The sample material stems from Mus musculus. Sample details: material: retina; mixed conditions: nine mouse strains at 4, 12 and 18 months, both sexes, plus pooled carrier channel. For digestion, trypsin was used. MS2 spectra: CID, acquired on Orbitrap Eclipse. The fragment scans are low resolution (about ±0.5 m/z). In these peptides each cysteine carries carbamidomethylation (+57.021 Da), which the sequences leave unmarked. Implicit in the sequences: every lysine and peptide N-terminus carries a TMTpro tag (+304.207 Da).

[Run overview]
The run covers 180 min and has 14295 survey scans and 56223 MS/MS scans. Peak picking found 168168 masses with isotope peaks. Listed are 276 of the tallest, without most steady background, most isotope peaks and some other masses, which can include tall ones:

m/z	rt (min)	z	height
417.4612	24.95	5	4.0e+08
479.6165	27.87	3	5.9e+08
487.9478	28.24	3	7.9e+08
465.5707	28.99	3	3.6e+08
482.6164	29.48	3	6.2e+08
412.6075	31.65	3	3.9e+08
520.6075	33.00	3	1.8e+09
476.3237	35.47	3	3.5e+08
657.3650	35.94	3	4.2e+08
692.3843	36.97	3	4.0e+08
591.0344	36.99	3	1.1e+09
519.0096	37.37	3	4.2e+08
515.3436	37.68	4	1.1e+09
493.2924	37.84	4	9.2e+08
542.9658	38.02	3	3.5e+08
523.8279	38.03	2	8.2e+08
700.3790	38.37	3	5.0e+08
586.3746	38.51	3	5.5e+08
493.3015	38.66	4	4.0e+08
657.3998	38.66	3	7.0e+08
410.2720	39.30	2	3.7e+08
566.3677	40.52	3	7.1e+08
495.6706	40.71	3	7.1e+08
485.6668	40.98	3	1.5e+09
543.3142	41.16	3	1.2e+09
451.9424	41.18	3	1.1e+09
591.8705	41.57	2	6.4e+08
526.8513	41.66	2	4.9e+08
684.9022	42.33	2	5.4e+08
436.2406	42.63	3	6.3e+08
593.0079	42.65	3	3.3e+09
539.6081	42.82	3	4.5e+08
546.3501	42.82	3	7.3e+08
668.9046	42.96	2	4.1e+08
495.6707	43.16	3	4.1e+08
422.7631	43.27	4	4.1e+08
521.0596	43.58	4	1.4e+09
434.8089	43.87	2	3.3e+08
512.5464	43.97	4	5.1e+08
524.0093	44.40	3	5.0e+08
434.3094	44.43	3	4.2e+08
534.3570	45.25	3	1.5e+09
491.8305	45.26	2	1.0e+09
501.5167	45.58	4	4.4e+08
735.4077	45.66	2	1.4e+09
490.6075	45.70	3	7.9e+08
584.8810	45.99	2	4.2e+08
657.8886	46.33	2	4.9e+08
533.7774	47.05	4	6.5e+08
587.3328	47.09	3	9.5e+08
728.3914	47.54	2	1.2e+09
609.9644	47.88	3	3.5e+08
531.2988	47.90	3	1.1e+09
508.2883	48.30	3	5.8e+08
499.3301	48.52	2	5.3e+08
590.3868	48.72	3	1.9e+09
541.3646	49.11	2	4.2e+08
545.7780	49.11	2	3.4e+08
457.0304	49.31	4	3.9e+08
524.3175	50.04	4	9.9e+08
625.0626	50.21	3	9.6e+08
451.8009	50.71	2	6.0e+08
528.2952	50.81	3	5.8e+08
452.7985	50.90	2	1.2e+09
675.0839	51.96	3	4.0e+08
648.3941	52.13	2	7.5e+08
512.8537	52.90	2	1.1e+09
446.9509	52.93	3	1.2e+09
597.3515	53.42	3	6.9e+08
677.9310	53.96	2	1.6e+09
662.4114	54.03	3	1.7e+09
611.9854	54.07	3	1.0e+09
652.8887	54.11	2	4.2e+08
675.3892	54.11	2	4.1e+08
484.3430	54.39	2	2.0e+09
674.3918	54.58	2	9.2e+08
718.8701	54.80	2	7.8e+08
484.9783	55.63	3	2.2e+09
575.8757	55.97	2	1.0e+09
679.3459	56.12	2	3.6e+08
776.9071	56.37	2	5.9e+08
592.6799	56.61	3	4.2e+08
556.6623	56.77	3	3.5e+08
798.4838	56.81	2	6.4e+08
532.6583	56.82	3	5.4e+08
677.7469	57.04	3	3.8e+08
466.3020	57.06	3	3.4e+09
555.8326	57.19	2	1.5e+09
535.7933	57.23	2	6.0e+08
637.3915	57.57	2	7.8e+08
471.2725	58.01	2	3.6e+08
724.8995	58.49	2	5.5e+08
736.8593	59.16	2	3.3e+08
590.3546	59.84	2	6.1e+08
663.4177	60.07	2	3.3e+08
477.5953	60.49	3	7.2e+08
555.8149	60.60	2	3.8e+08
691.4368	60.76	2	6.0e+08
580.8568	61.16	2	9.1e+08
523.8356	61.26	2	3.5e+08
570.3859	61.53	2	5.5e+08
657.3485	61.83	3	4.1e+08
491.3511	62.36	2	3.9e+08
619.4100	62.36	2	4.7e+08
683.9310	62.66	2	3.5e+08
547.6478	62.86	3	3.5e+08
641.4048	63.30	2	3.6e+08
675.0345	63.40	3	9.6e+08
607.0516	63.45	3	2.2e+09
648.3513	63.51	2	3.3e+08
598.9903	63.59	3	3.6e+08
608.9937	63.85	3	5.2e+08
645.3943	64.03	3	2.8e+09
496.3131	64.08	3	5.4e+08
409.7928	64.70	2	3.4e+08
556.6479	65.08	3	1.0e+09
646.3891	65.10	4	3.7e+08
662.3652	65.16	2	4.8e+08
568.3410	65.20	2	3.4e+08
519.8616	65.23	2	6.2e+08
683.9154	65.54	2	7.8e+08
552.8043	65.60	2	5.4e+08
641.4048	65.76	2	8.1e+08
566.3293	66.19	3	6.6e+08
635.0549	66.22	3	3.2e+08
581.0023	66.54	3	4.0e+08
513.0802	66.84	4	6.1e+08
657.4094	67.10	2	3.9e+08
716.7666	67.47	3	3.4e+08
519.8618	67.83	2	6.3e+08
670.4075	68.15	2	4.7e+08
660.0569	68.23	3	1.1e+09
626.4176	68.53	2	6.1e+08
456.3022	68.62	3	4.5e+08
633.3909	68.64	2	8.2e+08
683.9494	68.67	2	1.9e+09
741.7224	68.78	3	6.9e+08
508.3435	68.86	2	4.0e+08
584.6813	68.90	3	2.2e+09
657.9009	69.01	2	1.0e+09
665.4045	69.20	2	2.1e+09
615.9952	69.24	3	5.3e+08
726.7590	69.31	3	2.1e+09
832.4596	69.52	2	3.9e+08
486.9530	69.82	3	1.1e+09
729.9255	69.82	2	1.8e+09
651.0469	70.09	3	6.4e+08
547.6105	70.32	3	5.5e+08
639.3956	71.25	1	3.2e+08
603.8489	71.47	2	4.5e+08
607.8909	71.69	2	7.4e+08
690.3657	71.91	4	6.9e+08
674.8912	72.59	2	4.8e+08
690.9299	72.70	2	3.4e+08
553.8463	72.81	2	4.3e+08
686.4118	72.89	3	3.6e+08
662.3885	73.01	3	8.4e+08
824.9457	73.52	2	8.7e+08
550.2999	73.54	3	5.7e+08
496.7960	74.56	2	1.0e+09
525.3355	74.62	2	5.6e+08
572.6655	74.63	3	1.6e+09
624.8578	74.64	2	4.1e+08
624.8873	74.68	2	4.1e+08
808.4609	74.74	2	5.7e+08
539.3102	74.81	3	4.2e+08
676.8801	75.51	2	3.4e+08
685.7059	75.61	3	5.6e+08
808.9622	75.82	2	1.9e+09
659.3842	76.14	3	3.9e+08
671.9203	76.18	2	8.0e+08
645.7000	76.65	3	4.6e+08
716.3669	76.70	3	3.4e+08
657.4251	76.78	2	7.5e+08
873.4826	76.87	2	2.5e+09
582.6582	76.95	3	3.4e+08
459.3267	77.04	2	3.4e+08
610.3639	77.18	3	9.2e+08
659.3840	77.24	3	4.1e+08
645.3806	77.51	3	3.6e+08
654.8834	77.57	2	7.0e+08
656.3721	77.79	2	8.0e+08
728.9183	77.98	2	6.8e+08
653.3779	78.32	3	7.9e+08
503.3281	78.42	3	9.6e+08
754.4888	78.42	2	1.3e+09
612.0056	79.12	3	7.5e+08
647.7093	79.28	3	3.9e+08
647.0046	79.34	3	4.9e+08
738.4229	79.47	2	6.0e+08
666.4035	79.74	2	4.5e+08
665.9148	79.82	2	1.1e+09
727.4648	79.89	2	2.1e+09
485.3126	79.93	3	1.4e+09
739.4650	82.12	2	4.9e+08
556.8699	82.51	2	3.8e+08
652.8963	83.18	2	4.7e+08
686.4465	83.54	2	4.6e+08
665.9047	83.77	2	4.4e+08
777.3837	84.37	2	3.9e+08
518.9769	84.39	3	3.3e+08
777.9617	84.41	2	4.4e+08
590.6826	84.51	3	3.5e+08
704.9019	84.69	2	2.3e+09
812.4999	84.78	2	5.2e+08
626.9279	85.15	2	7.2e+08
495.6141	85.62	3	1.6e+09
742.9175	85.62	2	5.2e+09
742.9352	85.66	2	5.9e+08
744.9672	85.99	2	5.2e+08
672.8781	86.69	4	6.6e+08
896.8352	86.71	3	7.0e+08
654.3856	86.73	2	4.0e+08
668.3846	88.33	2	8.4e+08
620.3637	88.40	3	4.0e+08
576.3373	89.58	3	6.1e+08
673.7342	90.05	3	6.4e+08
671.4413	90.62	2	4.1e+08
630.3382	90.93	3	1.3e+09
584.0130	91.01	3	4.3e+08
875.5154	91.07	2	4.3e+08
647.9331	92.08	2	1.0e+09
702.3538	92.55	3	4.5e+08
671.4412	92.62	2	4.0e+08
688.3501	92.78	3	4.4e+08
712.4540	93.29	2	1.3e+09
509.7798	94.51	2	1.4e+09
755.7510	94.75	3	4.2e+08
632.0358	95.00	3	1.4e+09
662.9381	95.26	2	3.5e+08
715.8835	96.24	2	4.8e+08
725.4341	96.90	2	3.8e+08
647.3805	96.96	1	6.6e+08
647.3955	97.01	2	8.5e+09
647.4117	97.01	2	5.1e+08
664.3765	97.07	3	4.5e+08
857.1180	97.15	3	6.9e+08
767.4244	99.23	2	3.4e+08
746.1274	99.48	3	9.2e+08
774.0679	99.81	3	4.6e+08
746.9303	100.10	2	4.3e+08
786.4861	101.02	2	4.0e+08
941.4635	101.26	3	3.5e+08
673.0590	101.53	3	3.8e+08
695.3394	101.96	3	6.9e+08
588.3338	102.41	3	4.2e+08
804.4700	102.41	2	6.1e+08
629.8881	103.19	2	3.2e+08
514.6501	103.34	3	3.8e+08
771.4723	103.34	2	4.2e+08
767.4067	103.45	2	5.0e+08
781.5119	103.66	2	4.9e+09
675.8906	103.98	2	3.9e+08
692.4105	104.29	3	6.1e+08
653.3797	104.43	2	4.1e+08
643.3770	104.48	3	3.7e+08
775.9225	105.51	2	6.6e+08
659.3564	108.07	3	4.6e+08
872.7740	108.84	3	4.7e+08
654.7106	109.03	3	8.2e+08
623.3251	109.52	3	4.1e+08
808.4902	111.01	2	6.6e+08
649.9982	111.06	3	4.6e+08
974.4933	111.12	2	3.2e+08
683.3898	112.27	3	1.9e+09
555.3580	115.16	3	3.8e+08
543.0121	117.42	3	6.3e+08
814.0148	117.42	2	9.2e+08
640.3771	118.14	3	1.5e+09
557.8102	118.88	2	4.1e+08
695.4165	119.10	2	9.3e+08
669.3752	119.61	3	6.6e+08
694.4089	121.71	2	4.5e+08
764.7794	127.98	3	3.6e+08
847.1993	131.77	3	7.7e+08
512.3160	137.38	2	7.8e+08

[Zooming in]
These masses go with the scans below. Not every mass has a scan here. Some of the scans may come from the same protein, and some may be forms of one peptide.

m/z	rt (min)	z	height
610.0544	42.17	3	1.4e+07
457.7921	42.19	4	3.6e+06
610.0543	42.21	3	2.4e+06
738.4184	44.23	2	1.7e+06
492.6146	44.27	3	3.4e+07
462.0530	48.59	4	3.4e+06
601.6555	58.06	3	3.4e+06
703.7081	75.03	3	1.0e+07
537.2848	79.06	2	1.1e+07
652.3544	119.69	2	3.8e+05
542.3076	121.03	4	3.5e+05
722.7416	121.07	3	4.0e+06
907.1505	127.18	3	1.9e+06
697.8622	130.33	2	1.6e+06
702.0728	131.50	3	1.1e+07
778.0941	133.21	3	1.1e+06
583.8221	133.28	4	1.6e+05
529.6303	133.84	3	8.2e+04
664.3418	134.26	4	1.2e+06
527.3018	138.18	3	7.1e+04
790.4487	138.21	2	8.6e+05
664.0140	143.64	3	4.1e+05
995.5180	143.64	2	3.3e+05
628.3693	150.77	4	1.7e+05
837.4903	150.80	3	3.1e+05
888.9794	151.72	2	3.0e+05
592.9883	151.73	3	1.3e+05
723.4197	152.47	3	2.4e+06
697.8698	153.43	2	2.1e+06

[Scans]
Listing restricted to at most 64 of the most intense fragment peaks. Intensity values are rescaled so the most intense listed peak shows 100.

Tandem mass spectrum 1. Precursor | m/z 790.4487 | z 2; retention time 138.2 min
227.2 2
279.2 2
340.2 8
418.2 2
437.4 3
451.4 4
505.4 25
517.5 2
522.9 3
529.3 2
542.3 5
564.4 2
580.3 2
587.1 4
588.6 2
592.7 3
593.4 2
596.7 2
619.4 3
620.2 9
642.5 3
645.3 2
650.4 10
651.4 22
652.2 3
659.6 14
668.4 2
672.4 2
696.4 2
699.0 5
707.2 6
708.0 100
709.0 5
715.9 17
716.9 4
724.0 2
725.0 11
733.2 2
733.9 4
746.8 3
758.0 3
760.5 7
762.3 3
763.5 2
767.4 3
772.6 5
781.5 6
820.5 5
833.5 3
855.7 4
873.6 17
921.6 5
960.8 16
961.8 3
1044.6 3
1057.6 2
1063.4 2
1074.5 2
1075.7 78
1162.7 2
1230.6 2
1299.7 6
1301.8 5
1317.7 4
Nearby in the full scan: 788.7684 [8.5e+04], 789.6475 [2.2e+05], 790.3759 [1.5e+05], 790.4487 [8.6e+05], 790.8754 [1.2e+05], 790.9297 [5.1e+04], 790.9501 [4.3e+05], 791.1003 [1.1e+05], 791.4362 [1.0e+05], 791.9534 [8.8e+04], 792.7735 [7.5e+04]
Sequence: IVAATLSDPELF - near certain, 99%
Protein: Aspartate aminotransferase, cytoplasmic (Got1, P05201)
Interpreted peaks: {"y2+": 279.2, "b1+": 418.2, "y4+": 505.4, "b2+": 517.5, "y5+": 620.2, "b4+": 659.6, "b5+": 760.5, "precursor-H2O++": 781.5, "y7+": 820.5, "b6-H2O+": 855.7, "b6+": 873.6, "y8+": 921.6, "b7+": 960.8, "b7+ M+1": 961.8, "b8-H2O+": 1057.6, "b8+": 1075.7, "b10+": 1301.8}

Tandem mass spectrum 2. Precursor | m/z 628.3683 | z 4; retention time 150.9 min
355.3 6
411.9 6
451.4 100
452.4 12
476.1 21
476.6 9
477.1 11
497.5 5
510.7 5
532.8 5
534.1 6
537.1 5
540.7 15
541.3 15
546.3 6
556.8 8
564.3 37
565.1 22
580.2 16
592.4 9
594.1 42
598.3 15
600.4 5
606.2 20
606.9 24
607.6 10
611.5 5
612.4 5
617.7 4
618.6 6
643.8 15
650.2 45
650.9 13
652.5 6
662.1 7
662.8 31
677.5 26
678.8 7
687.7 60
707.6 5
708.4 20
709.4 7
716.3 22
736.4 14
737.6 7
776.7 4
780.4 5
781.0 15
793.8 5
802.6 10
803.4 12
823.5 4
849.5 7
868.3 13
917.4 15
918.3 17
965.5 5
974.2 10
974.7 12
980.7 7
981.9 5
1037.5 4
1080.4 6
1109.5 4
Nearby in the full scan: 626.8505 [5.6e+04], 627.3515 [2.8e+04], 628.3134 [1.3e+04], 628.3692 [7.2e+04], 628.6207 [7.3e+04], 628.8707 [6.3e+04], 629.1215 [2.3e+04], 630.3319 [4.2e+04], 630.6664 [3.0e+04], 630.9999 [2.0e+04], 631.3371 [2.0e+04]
Sequence: FGAQNEEMLPSILVLLK - near certain, 99%
Protein: Coatomer subunit gamma-1 (Copg1, Q9QZE5)
Interpreted peaks: {"y1+": 451.4, "y2+": 564.3, "b3+": 580.2, "y8++": 594.1, "b8++": 606.2, "y9++": 650.2, "b9++": 662.8, "y3+": 677.5, "b4+": 708.4, "b4+ M+1": 709.4, "y10++": 716.3, "y4+": 776.7, "b12-H2O++": 802.6, "b13++": 868.3, "b14++": 917.4, "b15++": 974.2, "b7+": 1080.4}

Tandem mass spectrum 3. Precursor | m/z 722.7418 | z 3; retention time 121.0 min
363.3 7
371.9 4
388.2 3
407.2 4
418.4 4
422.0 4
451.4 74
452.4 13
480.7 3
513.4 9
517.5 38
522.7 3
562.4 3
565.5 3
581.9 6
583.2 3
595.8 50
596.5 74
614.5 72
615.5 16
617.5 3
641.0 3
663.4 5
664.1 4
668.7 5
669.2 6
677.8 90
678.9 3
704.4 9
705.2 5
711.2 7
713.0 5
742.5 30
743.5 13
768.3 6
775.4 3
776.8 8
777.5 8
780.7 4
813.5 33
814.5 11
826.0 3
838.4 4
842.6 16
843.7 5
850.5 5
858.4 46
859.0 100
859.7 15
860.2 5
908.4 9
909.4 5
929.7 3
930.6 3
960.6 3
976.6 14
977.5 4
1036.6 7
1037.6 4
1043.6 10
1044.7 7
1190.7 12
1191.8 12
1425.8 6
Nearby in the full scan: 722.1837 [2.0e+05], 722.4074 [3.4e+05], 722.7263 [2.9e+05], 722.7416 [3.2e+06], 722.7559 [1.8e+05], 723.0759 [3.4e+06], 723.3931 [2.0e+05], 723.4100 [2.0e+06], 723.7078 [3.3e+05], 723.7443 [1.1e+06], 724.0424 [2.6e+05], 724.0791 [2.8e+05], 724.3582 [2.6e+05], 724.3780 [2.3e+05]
Sequence: LVPDLSNFYAQYK - near certain, 99%
Protein: Succinate dehydrogenase [ubiquinone] iron-sulfur subunit, mitochondrial (Sdhb, Q9CQA3)
Interpreted peaks: {"y3++": 371.9, "y4++": 407.2, "b1+": 418.4, "y1+": 451.4, "y1+ M+1": 452.4, "b7-H2O++": 513.4, "b2+": 517.5, "y6++": 562.4, "b8++": 595.8, "b3+ or y2+": 614.5, "b9++": 677.8, "b10++": 713.0, "y3+": 742.5, "y3+ M+1": 743.5, "y4+": 813.5, "y4+ M+1": 814.5, "b5+": 842.6, "b5+ M+1": 843.7, "b12++": 858.4, "b6+": 929.7, "y5+": 976.6, "y5+ M+1": 977.5, "b7+": 1043.6, "b7+ M+1": 1044.7, "b8+": 1190.7}

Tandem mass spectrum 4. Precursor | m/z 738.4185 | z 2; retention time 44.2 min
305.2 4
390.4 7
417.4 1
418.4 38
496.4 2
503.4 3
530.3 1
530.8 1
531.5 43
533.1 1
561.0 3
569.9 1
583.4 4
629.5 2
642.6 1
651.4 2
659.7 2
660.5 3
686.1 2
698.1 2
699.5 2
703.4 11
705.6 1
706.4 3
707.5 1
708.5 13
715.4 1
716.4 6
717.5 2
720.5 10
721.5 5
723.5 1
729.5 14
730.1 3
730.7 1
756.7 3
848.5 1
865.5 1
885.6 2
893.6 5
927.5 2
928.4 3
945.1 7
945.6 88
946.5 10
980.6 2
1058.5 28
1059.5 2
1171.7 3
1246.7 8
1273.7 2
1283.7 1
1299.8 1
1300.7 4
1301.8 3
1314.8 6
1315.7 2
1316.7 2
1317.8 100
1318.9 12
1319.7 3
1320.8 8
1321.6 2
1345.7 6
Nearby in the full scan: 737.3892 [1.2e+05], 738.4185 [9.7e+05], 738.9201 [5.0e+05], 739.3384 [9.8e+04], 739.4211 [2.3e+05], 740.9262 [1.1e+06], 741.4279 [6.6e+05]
Sequence: LIPQHSGTYR - near certain, 99%
Protein: Gamma-crystallin B (Crygb, P04344)
Interpreted peaks: {"a1+": 390.4, "b1+": 418.4, "a2+": 503.4, "b2+": 531.5, "y5+": 583.4, "y6-NH3+": 703.4, "y6+": 720.5, "y6+ M+1": 721.5, "precursor-H2O++": 729.5, "b4+": 756.7, "b5+": 893.6, "y8-H2O+": 927.5, "y8-NH3+": 928.4, "y8+": 945.6, "y8+ M+1": 946.5, "b6+": 980.6, "y9+": 1058.5, "y9+ M+1": 1059.5}

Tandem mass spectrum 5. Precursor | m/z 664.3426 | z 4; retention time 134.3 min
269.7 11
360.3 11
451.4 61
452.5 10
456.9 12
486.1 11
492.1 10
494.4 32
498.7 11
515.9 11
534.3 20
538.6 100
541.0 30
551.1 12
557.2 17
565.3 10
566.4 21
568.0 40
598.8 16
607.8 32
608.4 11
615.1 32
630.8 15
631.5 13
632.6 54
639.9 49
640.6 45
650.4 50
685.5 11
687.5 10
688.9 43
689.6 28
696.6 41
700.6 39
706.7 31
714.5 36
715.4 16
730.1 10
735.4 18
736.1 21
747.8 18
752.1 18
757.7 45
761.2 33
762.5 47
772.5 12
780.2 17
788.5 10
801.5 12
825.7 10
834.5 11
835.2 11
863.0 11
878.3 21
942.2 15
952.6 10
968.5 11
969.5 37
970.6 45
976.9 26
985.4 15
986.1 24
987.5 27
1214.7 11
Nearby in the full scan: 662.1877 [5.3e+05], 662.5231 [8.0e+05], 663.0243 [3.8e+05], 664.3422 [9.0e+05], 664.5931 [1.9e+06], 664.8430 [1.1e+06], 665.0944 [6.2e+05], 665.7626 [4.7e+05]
Sequence: YFVSEGFELFCAQSFSK - near certain, 99%
Protein: Aspartate aminotransferase, cytoplasmic (Got1, P05201)
Interpreted peaks: {"y2++": 269.7, "y1+": 451.4, "y1+ M+1": 452.5, "y2+": 538.6, "y7++": 566.4, "b8++": 632.6, "y8++": 639.9, "y3+": 685.5, "b9++": 688.9, "y9++": 696.6, "b3+": 714.5, "b3+ M+1": 715.4, "y10-H2O++": 752.1, "y10++": 761.2, "b10++": 762.5, "y4+": 772.5, "b4+": 801.5, "y11++": 834.5, "y12++": 863.0, "b12++": 878.3, "b13++": 942.2, "b6-H2O+": 969.5, "b14++": 985.4, "b6+": 987.5}

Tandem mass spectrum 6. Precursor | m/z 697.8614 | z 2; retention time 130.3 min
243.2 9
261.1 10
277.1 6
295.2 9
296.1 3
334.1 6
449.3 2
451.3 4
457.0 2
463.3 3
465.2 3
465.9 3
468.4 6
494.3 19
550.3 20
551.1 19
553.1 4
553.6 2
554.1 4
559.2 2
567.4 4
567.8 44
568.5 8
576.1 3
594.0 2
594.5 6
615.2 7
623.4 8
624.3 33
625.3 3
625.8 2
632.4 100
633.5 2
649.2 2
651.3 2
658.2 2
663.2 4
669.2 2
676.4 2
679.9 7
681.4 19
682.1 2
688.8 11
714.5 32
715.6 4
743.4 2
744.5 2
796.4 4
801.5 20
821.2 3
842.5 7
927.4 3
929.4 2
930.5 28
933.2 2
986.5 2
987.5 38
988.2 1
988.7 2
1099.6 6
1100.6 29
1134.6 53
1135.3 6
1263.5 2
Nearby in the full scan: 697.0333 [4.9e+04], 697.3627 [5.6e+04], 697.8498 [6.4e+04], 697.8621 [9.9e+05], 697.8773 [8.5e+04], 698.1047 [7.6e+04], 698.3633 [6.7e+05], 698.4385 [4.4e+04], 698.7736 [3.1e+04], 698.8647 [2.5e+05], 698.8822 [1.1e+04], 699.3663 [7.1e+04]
Relative to scan 5, this peptide measures about 1259.63 Da lighter. Recurring here: that scan's b3+, b4+ and b6+.
Sequence: YFVSEGFEL - near certain, 99%
Protein: Aspartate aminotransferase, cytoplasmic (Got1, P05201)
Interpreted peaks: {"y2-H2O+": 243.2, "y2+": 261.1, "y4+": 465.2, "b1+": 468.4, "b2+": 615.2, "y6-H2O+": 663.2, "y6+": 681.4, "precursor-H2O++": 688.8, "b3+": 714.5, "b3+ M+1": 715.6, "b4+": 801.5, "y8+": 927.4, "b5+": 930.5, "b6+": 987.5, "b7+": 1134.6}

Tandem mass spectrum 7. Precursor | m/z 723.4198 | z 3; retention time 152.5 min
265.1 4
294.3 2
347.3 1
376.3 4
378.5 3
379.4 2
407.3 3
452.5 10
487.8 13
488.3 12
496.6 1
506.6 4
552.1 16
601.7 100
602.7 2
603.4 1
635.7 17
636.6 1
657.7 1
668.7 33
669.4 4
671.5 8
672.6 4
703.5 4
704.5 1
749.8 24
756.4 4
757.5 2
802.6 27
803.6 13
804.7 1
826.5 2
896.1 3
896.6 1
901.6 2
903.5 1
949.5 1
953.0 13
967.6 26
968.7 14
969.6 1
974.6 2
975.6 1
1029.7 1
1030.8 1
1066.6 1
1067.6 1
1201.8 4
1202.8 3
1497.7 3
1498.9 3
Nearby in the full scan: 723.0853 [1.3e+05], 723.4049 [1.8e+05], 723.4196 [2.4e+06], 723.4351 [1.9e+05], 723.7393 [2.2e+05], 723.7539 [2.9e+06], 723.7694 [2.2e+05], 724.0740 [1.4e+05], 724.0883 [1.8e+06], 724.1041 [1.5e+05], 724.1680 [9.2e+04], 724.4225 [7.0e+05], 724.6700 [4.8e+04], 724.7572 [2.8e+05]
Sequence: APPSVFAQVPQAPPVLVF - very likely, 90%
Protein: Aspartate aminotransferase, cytoplasmic (Got1, P05201)
Interpreted peaks: {"y2+": 265.1, "b1+": 376.3, "b6++": 452.5, "b7++": 487.8, "b8++": 552.1, "b9++": 601.7, "b17+++": 668.7, "y6+": 671.5, "y6+ M+1": 672.6, "b12++": 749.8, "b5+": 756.4, "b5+ M+1": 757.5, "b15++": 896.1, "b16++": 953.0, "y9+": 967.6, "y9+ M+1": 968.7, "b7+": 974.6, "b7+ M+1": 975.6, "b9+": 1201.8, "b9+ M+1": 1202.8}

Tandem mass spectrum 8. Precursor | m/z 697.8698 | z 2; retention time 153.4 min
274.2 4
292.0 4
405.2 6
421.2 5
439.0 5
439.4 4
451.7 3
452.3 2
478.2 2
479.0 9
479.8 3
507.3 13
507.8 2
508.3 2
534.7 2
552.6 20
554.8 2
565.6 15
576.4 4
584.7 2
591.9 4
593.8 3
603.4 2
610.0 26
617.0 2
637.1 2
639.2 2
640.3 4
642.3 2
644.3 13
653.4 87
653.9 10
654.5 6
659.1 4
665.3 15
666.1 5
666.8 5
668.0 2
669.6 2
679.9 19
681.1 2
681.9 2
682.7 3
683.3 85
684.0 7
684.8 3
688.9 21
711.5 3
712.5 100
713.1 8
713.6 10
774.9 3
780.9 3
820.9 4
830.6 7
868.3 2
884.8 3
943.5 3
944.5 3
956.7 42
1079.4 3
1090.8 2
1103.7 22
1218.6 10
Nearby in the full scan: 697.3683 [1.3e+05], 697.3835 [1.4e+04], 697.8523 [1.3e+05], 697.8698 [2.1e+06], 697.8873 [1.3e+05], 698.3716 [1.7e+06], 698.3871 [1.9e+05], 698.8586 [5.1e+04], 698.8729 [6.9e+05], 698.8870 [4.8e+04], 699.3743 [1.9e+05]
Sequence: FLFPFFDSA - near certain, 99%
Protein: Aspartate aminotransferase, cytoplasmic (Got1, P05201)
Interpreted peaks: {"y3-H2O+": 274.2, "y3+": 292.0, "y4-H2O+": 421.2, "b1+": 452.3, "b2+": 565.6, "y6-H2O+": 665.3, "y6+": 683.3, "precursor-H2O++": 688.9, "b3+": 712.5, "y8+": 943.5, "b5+": 956.7, "b6+": 1103.7, "b7+": 1218.6}

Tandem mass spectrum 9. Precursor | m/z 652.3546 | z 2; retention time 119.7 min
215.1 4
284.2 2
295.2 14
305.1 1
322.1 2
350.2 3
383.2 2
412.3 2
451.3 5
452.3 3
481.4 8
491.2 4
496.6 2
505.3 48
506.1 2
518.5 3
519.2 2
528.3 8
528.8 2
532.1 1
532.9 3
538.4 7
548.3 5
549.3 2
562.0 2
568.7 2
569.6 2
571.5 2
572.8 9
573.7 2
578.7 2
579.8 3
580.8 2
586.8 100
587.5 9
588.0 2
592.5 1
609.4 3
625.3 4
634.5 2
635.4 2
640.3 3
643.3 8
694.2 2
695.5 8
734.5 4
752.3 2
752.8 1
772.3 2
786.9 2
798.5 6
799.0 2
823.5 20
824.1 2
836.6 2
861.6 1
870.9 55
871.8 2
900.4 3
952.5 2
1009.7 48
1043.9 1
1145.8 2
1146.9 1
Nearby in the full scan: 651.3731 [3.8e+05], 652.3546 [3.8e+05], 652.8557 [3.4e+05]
Sequence: VQYQWYL - near certain, 98%
Protein: NADH dehydrogenase [ubiquinone] 1 alpha subcomplex subunit 1 (Ndufa1, O35683)
Interpreted peaks: {"y2+": 295.2, "y3+": 481.4, "y4+": 609.4, "precursor-H2O++": 643.3, "b3+": 695.5, "b4+": 823.5, "y6+": 900.4, "b5+": 1009.7}

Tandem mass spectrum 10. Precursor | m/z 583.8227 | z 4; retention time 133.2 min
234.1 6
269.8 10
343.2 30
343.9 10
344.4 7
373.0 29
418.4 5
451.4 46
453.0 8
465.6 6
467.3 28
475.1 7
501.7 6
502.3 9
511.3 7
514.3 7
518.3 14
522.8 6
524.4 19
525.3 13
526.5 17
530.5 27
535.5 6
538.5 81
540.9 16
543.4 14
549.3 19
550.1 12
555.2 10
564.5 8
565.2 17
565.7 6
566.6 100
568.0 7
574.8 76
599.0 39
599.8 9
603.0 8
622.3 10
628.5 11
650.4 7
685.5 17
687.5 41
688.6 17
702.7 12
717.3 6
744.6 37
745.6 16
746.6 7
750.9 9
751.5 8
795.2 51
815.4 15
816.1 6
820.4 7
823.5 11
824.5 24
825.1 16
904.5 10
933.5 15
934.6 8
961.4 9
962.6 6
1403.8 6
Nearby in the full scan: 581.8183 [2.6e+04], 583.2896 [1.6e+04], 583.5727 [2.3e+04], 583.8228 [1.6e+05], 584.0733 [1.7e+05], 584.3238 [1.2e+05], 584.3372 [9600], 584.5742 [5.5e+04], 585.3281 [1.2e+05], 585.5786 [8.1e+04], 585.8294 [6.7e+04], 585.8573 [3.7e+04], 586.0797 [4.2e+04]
Sequence: IGVIGPWTCDPFFSK - near certain, 99%
Protein: Retinal guanylyl cyclase 2 (Gucy2f, Q5SDA5)
Interpreted peaks: {"y2++": 269.8, "y3++": 343.2, "b5++": 373.0, "b1+": 418.4, "y1+": 451.4, "b7++": 514.3, "y6++": 522.8, "y2+": 538.5, "b8++": 565.2, "y7++": 603.0, "y3+": 685.5, "b4+": 687.5, "b4+ M+1": 688.6, "b10++": 702.7, "b5+": 744.6, "b5+ M+1": 745.6, "b11++": 750.9, "y10++": 795.2, "y11++ or b6-H2O+": 823.5, "b12++": 824.5, "b10+": 1403.8}

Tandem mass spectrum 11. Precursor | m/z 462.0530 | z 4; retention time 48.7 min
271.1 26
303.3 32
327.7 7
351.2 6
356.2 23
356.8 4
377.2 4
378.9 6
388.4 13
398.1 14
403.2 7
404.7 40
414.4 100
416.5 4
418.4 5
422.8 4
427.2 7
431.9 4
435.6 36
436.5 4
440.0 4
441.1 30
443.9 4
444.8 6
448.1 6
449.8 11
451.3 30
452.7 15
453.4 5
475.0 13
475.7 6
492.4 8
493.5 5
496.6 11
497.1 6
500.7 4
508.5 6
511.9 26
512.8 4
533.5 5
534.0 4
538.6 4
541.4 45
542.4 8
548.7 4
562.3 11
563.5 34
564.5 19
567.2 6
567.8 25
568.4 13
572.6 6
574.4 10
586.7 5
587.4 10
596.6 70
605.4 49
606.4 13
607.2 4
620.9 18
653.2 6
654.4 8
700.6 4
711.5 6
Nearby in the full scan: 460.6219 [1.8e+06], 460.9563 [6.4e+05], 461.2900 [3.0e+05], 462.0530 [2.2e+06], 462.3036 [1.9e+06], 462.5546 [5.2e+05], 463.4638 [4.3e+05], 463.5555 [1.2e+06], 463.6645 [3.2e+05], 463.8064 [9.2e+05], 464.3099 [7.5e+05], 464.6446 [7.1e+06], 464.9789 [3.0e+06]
Sequence: VHIGPKPGK - near certain, 99%
Protein: Arginyl-tRNA--protein transferase 1 (Ate1, Q9Z2A5)
Interpreted peaks: {"y3++": 303.3, "b4++": 356.2, "b5++": 404.7, "b6+++": 414.4, "y1+": 451.3, "y2+": 508.5, "b2+": 541.4, "b2+ M+1": 542.4, "y5++": 567.8, "y6++": 596.6, "y3+": 605.4, "y3+ M+1": 606.4, "b6++": 620.9, "b4+": 711.5}

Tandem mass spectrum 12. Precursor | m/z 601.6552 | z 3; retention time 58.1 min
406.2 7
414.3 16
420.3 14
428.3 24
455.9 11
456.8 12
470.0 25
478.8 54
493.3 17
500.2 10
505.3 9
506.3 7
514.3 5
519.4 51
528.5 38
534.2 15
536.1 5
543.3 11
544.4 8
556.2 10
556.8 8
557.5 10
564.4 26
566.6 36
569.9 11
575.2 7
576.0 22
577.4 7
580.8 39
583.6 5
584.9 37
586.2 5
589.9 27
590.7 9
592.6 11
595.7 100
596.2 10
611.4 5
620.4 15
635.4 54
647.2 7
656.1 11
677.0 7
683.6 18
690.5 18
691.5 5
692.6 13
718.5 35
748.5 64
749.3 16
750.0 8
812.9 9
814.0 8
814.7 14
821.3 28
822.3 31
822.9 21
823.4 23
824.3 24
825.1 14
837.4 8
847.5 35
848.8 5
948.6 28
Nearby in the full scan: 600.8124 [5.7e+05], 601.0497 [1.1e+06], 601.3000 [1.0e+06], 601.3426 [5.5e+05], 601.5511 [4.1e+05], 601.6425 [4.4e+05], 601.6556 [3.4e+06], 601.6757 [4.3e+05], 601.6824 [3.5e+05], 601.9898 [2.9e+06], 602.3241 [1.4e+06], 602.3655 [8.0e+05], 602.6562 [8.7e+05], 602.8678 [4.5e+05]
Sequence: DLNAHTVLAASCAR - near certain, 99%
Protein: Protein THEM6 (Them6, Q80ZW2)
Interpreted peaks: {"y3+": 406.2, "b1+": 420.3, "b5++": 428.3, "b6++": 478.8, "y4+": 493.3, "b7-H2O++": 519.4, "b7++": 528.5, "y10++": 543.3, "y5+": 564.4, "b8++": 584.9, "precursor-H2O+++": 595.7, "b9++": 620.4, "y6+": 635.4, "b10++": 656.1, "a4+ or b11-H2O++": 690.5, "y13++": 692.6, "b4+": 718.5, "y7+": 748.5, "y7+ M+1": 749.3, "y8+": 847.5, "y9+": 948.6}

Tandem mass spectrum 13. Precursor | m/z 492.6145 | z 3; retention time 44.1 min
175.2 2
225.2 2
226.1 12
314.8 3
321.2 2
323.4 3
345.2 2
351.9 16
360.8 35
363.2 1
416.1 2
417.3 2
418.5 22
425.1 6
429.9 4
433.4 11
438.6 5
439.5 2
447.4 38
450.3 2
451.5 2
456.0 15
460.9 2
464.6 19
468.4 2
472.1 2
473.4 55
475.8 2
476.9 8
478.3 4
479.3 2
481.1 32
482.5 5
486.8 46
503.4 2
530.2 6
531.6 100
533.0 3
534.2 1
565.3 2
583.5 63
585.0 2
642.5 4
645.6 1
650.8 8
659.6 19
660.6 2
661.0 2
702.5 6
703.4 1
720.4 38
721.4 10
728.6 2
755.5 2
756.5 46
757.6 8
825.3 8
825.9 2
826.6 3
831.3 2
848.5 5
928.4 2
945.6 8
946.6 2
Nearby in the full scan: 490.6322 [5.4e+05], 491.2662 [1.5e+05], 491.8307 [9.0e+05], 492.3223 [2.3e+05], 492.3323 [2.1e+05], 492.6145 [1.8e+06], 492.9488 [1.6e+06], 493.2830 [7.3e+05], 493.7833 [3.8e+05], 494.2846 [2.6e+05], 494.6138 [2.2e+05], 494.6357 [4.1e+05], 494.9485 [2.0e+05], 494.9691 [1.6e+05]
The same neutral mass as scan 4, in a different charge state and at about the same time. Recurring here: that scan's b1+, b2+, b4+, y5+, y6+ and y8+.
Sequence: LIPQHSGTYR - near certain, 99%
Protein: Gamma-crystallin B (Crygb, P04344)
Interpreted peaks: {"y1+": 175.2, "y6-H2O++": 351.9, "y6++": 360.8, "b1+": 418.5, "y7++": 425.1, "b5++": 447.4, "y8-H2O++": 464.6, "y8++": 473.4, "y4-H2O+": 478.3, "precursor-H2O+++": 486.8, "a2+": 503.4, "y9++": 530.2, "b2+": 531.6, "y5+": 583.5, "y6-H2O+": 702.5, "y6-H2O+ M+1": 703.4, "y6+": 720.4, "y6+ M+1": 721.4, "b4+": 756.5, "b4+ M+1": 757.6, "y7+": 848.5, "y8+": 945.6, "y8+ M+1": 946.6}

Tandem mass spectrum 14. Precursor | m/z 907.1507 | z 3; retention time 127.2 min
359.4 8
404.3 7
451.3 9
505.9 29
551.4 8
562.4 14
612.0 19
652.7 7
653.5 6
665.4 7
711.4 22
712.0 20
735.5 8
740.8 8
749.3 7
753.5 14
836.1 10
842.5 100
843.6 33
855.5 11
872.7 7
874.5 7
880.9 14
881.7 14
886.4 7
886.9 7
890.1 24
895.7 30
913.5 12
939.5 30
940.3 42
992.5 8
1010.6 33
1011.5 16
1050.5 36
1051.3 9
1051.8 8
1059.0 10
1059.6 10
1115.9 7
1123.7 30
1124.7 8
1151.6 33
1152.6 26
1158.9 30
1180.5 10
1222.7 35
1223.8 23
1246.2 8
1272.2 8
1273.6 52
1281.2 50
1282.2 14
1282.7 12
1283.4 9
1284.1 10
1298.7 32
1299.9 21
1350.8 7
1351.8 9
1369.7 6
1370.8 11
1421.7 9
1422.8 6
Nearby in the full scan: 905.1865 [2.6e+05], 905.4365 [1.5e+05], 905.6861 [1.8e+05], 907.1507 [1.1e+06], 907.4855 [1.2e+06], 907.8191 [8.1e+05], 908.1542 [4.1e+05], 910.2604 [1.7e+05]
Sequence: VFTTQELVQAFTHAPAALEADR - near certain, 99%
Protein: Activator of 90 kDa heat shock protein ATPase homolog 1 (Ahsa1, Q8BK64)
Interpreted peaks: {"b1+": 404.3, "b6++": 505.9, "b2+": 551.4, "b7++": 562.4, "b8++": 612.0, "b4-H2O+": 735.5, "b4+": 753.5, "y8+": 842.5, "y8+ M+1": 843.6, "y16++": 855.5, "b5+": 881.7, "y9+": 913.5, "b14++": 939.5, "b6-H2O+": 992.5, "b6+": 1010.6, "b6+ M+1": 1011.5, "y10+": 1050.5, "b17++": 1059.0, "b18++": 1115.9, "b7+": 1123.7, "b7+ M+1": 1124.7, "y11+": 1151.6, "y11+ M+1": 1152.6, "y21++": 1158.9, "b19++": 1180.5, "b8+": 1222.7, "b8+ M+1": 1223.8, "b21++": 1273.6, "y12+": 1298.7, "b9+": 1350.8, "y13-H2O+": 1351.8, "y13+": 1369.7, "b10+": 1421.7, "b10+ M+1": 1422.8}

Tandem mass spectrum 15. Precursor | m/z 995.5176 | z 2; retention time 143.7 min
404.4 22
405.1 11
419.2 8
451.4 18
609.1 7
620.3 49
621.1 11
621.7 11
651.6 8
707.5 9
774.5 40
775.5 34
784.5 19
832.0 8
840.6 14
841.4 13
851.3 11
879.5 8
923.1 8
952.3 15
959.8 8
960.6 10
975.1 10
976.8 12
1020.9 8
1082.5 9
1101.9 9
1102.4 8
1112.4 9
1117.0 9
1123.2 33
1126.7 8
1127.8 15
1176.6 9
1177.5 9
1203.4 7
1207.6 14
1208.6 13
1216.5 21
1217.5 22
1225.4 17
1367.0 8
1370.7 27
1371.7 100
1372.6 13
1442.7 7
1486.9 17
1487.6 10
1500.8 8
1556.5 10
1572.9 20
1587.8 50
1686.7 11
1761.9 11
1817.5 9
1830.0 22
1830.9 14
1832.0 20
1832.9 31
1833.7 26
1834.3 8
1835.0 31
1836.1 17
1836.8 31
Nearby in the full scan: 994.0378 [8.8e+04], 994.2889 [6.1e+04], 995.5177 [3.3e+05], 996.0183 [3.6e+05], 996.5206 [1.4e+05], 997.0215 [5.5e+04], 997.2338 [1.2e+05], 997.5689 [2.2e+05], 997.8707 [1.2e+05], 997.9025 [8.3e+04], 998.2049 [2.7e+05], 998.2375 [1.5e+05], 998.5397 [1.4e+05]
Sequence: VTDYGFNDILEMLR - near certain, 99%
Protein: Retinal guanylyl cyclase 2 (Gucy2f, Q5SDA5)
Interpreted peaks: {"b1+": 404.4, "y3+": 419.2, "b3+": 620.3, "b3+ M+1": 621.1, "y6+": 774.5, "b5+": 840.6, "y10+": 1207.6, "y10+ M+1": 1208.6, "b8+": 1216.5, "y11+": 1370.7, "b10+": 1442.7}

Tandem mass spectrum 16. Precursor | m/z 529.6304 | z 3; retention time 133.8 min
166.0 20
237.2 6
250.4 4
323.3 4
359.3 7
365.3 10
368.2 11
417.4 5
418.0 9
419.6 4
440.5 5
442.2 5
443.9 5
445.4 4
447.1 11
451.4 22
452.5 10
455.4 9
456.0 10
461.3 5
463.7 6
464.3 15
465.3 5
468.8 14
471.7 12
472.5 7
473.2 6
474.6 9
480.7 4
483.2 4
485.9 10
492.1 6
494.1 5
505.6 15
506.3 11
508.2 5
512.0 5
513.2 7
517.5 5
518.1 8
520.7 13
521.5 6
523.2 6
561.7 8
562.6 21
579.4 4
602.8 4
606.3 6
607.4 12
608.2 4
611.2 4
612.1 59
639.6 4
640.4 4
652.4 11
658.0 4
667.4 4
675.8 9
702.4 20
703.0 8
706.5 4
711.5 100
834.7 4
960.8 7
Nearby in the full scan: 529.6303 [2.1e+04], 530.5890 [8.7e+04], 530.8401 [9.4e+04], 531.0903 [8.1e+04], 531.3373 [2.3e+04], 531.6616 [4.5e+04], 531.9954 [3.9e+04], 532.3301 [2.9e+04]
Relative to scan 14, the neutral mass is about 1132.56 Da lighter. Shared peaks include that scan's b6++, b7++ and b8++. Moved by the same mass: that scan's y12+ to 166.0 (y1+ here), y13+ to 237.2 (y2+ here).
Sequence: VFTTQELVQAF - very likely, 90%
Protein: Activator of 90 kDa heat shock protein ATPase homolog 1 (Ahsa1, Q8BK64)
Interpreted peaks: {"y1+": 166.0, "y2+": 237.2, "y3+": 365.3, "y4+": 464.3, "y4+ M+1": 465.3, "b6++": 505.6, "b7++": 562.6, "b8++": 612.1, "b3+": 652.4, "b9++": 675.8, "b10-H2O++": 702.4, "y6+": 706.5, "b10++": 711.5}

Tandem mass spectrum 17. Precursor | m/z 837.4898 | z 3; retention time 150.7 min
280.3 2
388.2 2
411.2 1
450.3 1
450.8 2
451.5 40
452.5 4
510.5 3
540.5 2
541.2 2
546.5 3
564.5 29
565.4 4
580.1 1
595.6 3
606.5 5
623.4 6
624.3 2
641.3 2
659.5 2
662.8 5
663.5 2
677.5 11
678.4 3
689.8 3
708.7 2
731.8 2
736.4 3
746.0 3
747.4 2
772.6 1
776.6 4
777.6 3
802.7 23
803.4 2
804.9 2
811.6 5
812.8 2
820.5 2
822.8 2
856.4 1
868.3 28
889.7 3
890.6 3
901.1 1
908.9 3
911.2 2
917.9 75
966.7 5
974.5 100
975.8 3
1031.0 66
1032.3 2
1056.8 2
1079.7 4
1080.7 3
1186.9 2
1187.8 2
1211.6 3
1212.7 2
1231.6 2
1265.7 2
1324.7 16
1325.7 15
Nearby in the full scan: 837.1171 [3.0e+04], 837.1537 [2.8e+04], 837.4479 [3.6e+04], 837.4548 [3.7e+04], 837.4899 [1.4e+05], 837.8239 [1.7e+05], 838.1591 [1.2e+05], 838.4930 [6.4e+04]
The same neutral mass as scan 2, at another charge and at about the same time. Shared peaks include that scan's b9++, b13++, b14++, b15++, y1+, y2+, y3+ and y4+.
Sequence: FGAQNEEMLPSILVLLK - near certain, 99%
Protein: Coatomer subunit gamma-1 (Copg1, Q9QZE5)
Interpreted peaks: {"y1+": 451.5, "y1+ M+1": 452.5, "y2-H2O+": 546.5, "y2+": 564.5, "y2+ M+1": 565.4, "b8++": 606.5, "b9++": 662.8, "y3+": 677.5, "y3+ M+1": 678.4, "b11-H2O++": 746.0, "y4+": 776.6, "b12-H2O++": 802.7, "b12++": 811.6, "b13++": 868.3, "y5+": 889.7, "b14++": 917.9, "b15++": 974.5, "b16++": 1031.0, "y8+": 1186.9, "y8+ M+1": 1187.8, "b8+": 1211.6, "b8+ M+1": 1212.7, "b9+": 1324.7, "b9+ M+1": 1325.7}

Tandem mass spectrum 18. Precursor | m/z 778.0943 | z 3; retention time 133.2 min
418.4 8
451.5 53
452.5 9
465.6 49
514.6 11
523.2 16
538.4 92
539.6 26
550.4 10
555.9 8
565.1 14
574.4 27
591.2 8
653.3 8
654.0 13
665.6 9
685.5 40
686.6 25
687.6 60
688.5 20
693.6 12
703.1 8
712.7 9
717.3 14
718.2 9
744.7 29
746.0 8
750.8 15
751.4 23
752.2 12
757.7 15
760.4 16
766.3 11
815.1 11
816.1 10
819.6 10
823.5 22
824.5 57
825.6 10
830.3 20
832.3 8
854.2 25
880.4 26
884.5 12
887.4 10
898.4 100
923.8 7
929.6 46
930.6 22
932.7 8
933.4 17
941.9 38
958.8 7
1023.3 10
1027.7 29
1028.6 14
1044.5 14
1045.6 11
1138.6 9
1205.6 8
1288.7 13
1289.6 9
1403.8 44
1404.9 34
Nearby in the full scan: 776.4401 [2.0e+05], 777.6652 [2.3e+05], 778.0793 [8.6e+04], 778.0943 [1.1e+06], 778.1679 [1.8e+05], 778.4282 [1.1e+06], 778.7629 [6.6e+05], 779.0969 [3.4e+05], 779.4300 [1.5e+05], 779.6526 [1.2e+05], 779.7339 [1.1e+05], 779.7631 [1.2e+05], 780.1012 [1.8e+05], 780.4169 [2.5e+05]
The same neutral mass as scan 10, at another charge and at about the same time. The peaks in common include that scan's b4+, b7++, b8++, b10+, b12++, y1+, y2+ and y3+.
Sequence: IGVIGPWTCDPFFSK - near certain, 99%
Protein: Retinal guanylyl cyclase 2 (Gucy2f, Q5SDA5)
Interpreted peaks: {"b1+": 418.4, "y1+": 451.5, "y1+ M+1": 452.5, "y5++": 465.6, "b7++": 514.6, "y2+": 538.4, "y2+ M+1": 539.6, "b8-H2O++": 555.9, "b8++": 565.1, "b3+": 574.4, "y8++": 653.3, "y3+": 685.5, "b4+": 687.6, "b4+ M+1": 688.5, "b10-H2O++": 693.6, "y11++": 823.5, "b12++": 824.5, "b13++": 898.4, "y5+": 929.6, "y5+ M+1": 930.6, "b14-H2O++": 932.7, "b14++": 941.9, "b7+": 1027.7, "b7+ M+1": 1028.6, "y6+": 1044.5, "y6+ M+1": 1045.6, "b9+": 1288.7, "b9+ M+1": 1289.6, "b10+": 1403.8, "b10+ M+1": 1404.9}

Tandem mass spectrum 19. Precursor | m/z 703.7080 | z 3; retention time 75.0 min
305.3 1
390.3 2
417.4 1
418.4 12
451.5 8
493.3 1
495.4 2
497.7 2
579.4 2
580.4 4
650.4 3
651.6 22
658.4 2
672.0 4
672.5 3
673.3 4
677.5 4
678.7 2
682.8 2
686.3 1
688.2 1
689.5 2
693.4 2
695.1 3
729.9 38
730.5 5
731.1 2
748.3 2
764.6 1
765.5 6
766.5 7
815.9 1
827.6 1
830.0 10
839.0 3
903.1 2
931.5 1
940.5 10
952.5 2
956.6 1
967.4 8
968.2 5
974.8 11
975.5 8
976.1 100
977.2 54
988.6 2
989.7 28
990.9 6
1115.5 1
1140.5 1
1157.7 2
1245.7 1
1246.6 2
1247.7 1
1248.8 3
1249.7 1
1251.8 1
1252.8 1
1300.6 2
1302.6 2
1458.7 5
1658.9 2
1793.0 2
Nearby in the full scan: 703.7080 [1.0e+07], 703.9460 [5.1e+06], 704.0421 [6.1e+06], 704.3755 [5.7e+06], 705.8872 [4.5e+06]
Sequence: IRPYCYWDAEK - near certain, 99%
Protein: Aspartate aminotransferase, cytoplasmic (Got1, P05201)
Interpreted peaks: {"a1+": 390.3, "b1+": 418.4, "y1+": 451.5, "b6++": 579.4, "y2+": 580.4, "y3+": 651.6, "b7++": 672.5, "b8++": 729.9, "b9++": 765.5, "y4+": 766.5, "b10++": 830.0, "y5+": 952.5, "b6+": 1157.7, "b8+": 1458.7, "b10+": 1658.9}

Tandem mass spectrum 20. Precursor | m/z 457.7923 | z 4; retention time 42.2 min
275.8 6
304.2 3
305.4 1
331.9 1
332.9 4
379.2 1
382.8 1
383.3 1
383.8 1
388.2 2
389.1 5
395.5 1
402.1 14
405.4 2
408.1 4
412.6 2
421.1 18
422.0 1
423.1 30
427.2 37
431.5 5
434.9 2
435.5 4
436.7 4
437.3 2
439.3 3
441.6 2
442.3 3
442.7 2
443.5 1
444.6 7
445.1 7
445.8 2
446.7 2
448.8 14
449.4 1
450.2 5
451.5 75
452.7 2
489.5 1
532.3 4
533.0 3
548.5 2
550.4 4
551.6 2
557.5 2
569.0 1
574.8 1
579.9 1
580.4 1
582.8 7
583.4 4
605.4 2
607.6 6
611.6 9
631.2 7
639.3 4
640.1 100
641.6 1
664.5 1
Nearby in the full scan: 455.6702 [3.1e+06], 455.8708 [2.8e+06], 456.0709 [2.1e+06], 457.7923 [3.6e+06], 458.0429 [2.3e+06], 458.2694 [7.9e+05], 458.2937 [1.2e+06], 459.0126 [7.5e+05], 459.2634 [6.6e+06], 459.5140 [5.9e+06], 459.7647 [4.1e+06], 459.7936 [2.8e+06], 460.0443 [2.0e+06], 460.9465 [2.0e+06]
Sequence: KSAPATGGVK - near certain, 99%
Protein: Histone H3.2 (H3c2, P84228) (or a close relative)
Interpreted peaks: {"b3++": 448.8, "y1+": 451.5, "y2+": 550.4, "y2+ M+1": 551.6, "y3+": 607.6, "b7++": 611.6, "b8++": 640.1}

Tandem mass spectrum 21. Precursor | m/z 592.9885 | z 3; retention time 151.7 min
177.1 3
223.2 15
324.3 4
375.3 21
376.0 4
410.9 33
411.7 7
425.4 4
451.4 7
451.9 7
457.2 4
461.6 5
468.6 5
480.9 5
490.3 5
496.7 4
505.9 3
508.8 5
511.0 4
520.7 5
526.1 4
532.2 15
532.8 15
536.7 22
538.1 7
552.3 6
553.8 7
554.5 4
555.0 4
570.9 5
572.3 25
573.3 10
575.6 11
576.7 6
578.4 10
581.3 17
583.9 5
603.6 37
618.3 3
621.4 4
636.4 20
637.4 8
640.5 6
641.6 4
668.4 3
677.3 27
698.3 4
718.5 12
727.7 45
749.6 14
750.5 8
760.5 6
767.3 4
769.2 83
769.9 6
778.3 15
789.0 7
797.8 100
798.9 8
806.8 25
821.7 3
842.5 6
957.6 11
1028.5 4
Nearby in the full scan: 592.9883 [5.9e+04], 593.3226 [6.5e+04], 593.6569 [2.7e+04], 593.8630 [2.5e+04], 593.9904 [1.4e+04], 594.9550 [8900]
Sequence: AIFLADGNVFTTGF - very likely, 90%
Protein: Coronin-1C (Coro1c, Q9WUM4)
Interpreted peaks: {"y2+": 223.2, "y3+": 324.3, "b4++": 375.3, "b5++": 410.9, "y5+": 572.3, "y5+ M+1": 573.3, "b9++": 603.6, "b3+": 636.4, "b3+ M+1": 637.4, "b10++": 677.3, "b11-H2O++": 718.5, "b11++": 727.7, "b4+": 749.6, "b4+ M+1": 750.5, "b12-H2O++": 769.2, "b12++": 778.3, "b13-H2O++": 797.8, "b13++": 806.8, "y8+": 842.5, "y9+": 957.6, "y10+": 1028.5}

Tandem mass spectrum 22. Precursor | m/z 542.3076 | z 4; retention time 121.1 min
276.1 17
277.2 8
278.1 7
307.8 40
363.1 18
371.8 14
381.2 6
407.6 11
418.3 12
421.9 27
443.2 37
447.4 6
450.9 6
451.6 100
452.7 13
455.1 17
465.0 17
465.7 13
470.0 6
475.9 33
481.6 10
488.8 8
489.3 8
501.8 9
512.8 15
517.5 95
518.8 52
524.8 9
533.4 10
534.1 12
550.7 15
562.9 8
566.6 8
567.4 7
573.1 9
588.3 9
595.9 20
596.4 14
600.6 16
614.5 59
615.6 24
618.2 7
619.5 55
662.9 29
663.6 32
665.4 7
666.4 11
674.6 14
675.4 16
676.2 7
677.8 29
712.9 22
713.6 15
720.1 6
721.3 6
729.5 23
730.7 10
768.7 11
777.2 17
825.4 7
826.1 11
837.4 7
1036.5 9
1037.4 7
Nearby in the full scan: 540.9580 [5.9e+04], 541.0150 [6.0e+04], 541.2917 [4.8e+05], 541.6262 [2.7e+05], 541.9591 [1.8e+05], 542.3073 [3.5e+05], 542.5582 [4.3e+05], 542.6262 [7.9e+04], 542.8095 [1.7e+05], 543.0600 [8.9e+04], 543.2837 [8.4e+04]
Same neutral mass as scan 3, at another charge and at about the same time. Shared peaks include scan 3's b1+, b2+, b8++, b9++, b10++ and y3++.
Sequence: LVPDLSNFYAQYK - near certain, 99%
Protein: Succinate dehydrogenase [ubiquinone] iron-sulfur subunit, mitochondrial (Sdhb, Q9CQA3)
Interpreted peaks: {"y2++ or b3++": 307.8, "y3++": 371.8, "b1+": 418.3, "b6++": 465.7, "y5++": 488.8, "b2+": 517.5, "b8++": 595.9, "y2+ or b3+": 614.5, "y7++": 619.5, "y8++": 662.9, "b9++": 677.8, "b10++": 712.9, "b4+": 729.5, "b4+ M+1": 730.7, "b11++ or y10++": 777.2, "y11++": 825.4}

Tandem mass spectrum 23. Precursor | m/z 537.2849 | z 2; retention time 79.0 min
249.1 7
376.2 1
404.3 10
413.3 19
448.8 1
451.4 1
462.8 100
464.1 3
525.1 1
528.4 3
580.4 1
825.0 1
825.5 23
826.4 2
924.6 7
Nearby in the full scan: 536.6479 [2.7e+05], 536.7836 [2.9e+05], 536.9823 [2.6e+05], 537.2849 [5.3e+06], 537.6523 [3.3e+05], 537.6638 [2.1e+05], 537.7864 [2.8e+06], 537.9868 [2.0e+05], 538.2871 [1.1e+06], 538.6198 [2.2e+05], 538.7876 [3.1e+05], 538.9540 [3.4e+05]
Sequence: FQSSAVM - near certain, 98%
Protein: Histone H3.2 (H3c2, P84228) (or a close relative)
Interpreted peaks: {"y2+": 249.1, "precursor-H2O++": 528.4, "b2+": 580.4, "b5+": 825.5, "b5+ M+1": 826.4, "b6+": 924.6}

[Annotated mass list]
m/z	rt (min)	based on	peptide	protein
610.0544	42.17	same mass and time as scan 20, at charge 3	KSAPATGGVK	H3c2 (or a close relative)
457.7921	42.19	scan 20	KSAPATGGVK	H3c2 (or a close relative)
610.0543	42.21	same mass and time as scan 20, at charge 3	KSAPATGGVK	H3c2 (or a close relative)
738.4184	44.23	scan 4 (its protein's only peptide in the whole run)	LIPQHSGTYR	Crygb (rests on one peptide)
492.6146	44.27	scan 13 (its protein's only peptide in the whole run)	LIPQHSGTYR	Crygb (rests on one peptide)
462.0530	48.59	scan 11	VHIGPKPGK	Ate1
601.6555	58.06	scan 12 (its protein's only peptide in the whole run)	DLNAHTVLAASCAR	Them6 (rests on one peptide)
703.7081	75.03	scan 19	IRPYCYWDAEK	Got1
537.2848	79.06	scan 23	FQSSAVM	H3c2 (or a close relative)
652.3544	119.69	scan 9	VQYQWYL	Ndufa1
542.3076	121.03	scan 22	LVPDLSNFYAQYK	Sdhb
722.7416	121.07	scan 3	LVPDLSNFYAQYK	Sdhb
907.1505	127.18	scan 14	VFTTQELVQAFTHAPAALEADR	Ahsa1
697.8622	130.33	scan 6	YFVSEGFEL	Got1
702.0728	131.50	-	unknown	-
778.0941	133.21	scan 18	IGVIGPWTCDPFFSK	Gucy2f
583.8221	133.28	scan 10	IGVIGPWTCDPFFSK	Gucy2f
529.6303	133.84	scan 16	VFTTQELVQAF	Ahsa1
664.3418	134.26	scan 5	YFVSEGFELFCAQSFSK	Got1
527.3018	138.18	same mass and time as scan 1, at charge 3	IVAATLSDPELF	Got1
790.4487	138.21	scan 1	IVAATLSDPELF	Got1
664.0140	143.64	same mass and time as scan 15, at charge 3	VTDYGFNDILEMLR	Gucy2f
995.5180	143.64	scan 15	VTDYGFNDILEMLR	Gucy2f
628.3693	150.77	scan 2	FGAQNEEMLPSILVLLK	Copg1
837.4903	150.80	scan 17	FGAQNEEMLPSILVLLK	Copg1
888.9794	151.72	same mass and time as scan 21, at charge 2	AIFLADGNVFTTGF	Coro1c
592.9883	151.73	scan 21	AIFLADGNVFTTGF	Coro1c
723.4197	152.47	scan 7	APPSVFAQVPQAPPVLVF	Got1
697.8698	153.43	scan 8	FLFPFFDSA	Got1

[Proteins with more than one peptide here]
- Scans 1, 5, 6, 7, 8 and 19: 6 peptides of Aspartate aminotransferase, cytoplasmic (Got1, P05201). These scans cover residues 2-19, 156-166, 217-225, 243-259 and 306-317 of its 413 residues.
- Scans 10, 15 and 18: 2 peptides of Retinal guanylyl cyclase 2 (Gucy2f, Q5SDA5). These scans cover residues 55-69 and 686-699 of its 1108 residues.
- Scans 14 and 16: 2 peptides of Activator of 90 kDa heat shock protein ATPase homolog 1 (Ahsa1, Q8BK64). These scans cover residues 225-246 of its 338 residues.
- Scans 20 and 23: 2 peptides of Histone H3.2 (H3c2, P84228). These scans cover residues 28-37 and 85-91 of its 136 residues. Each could also come from a close relative.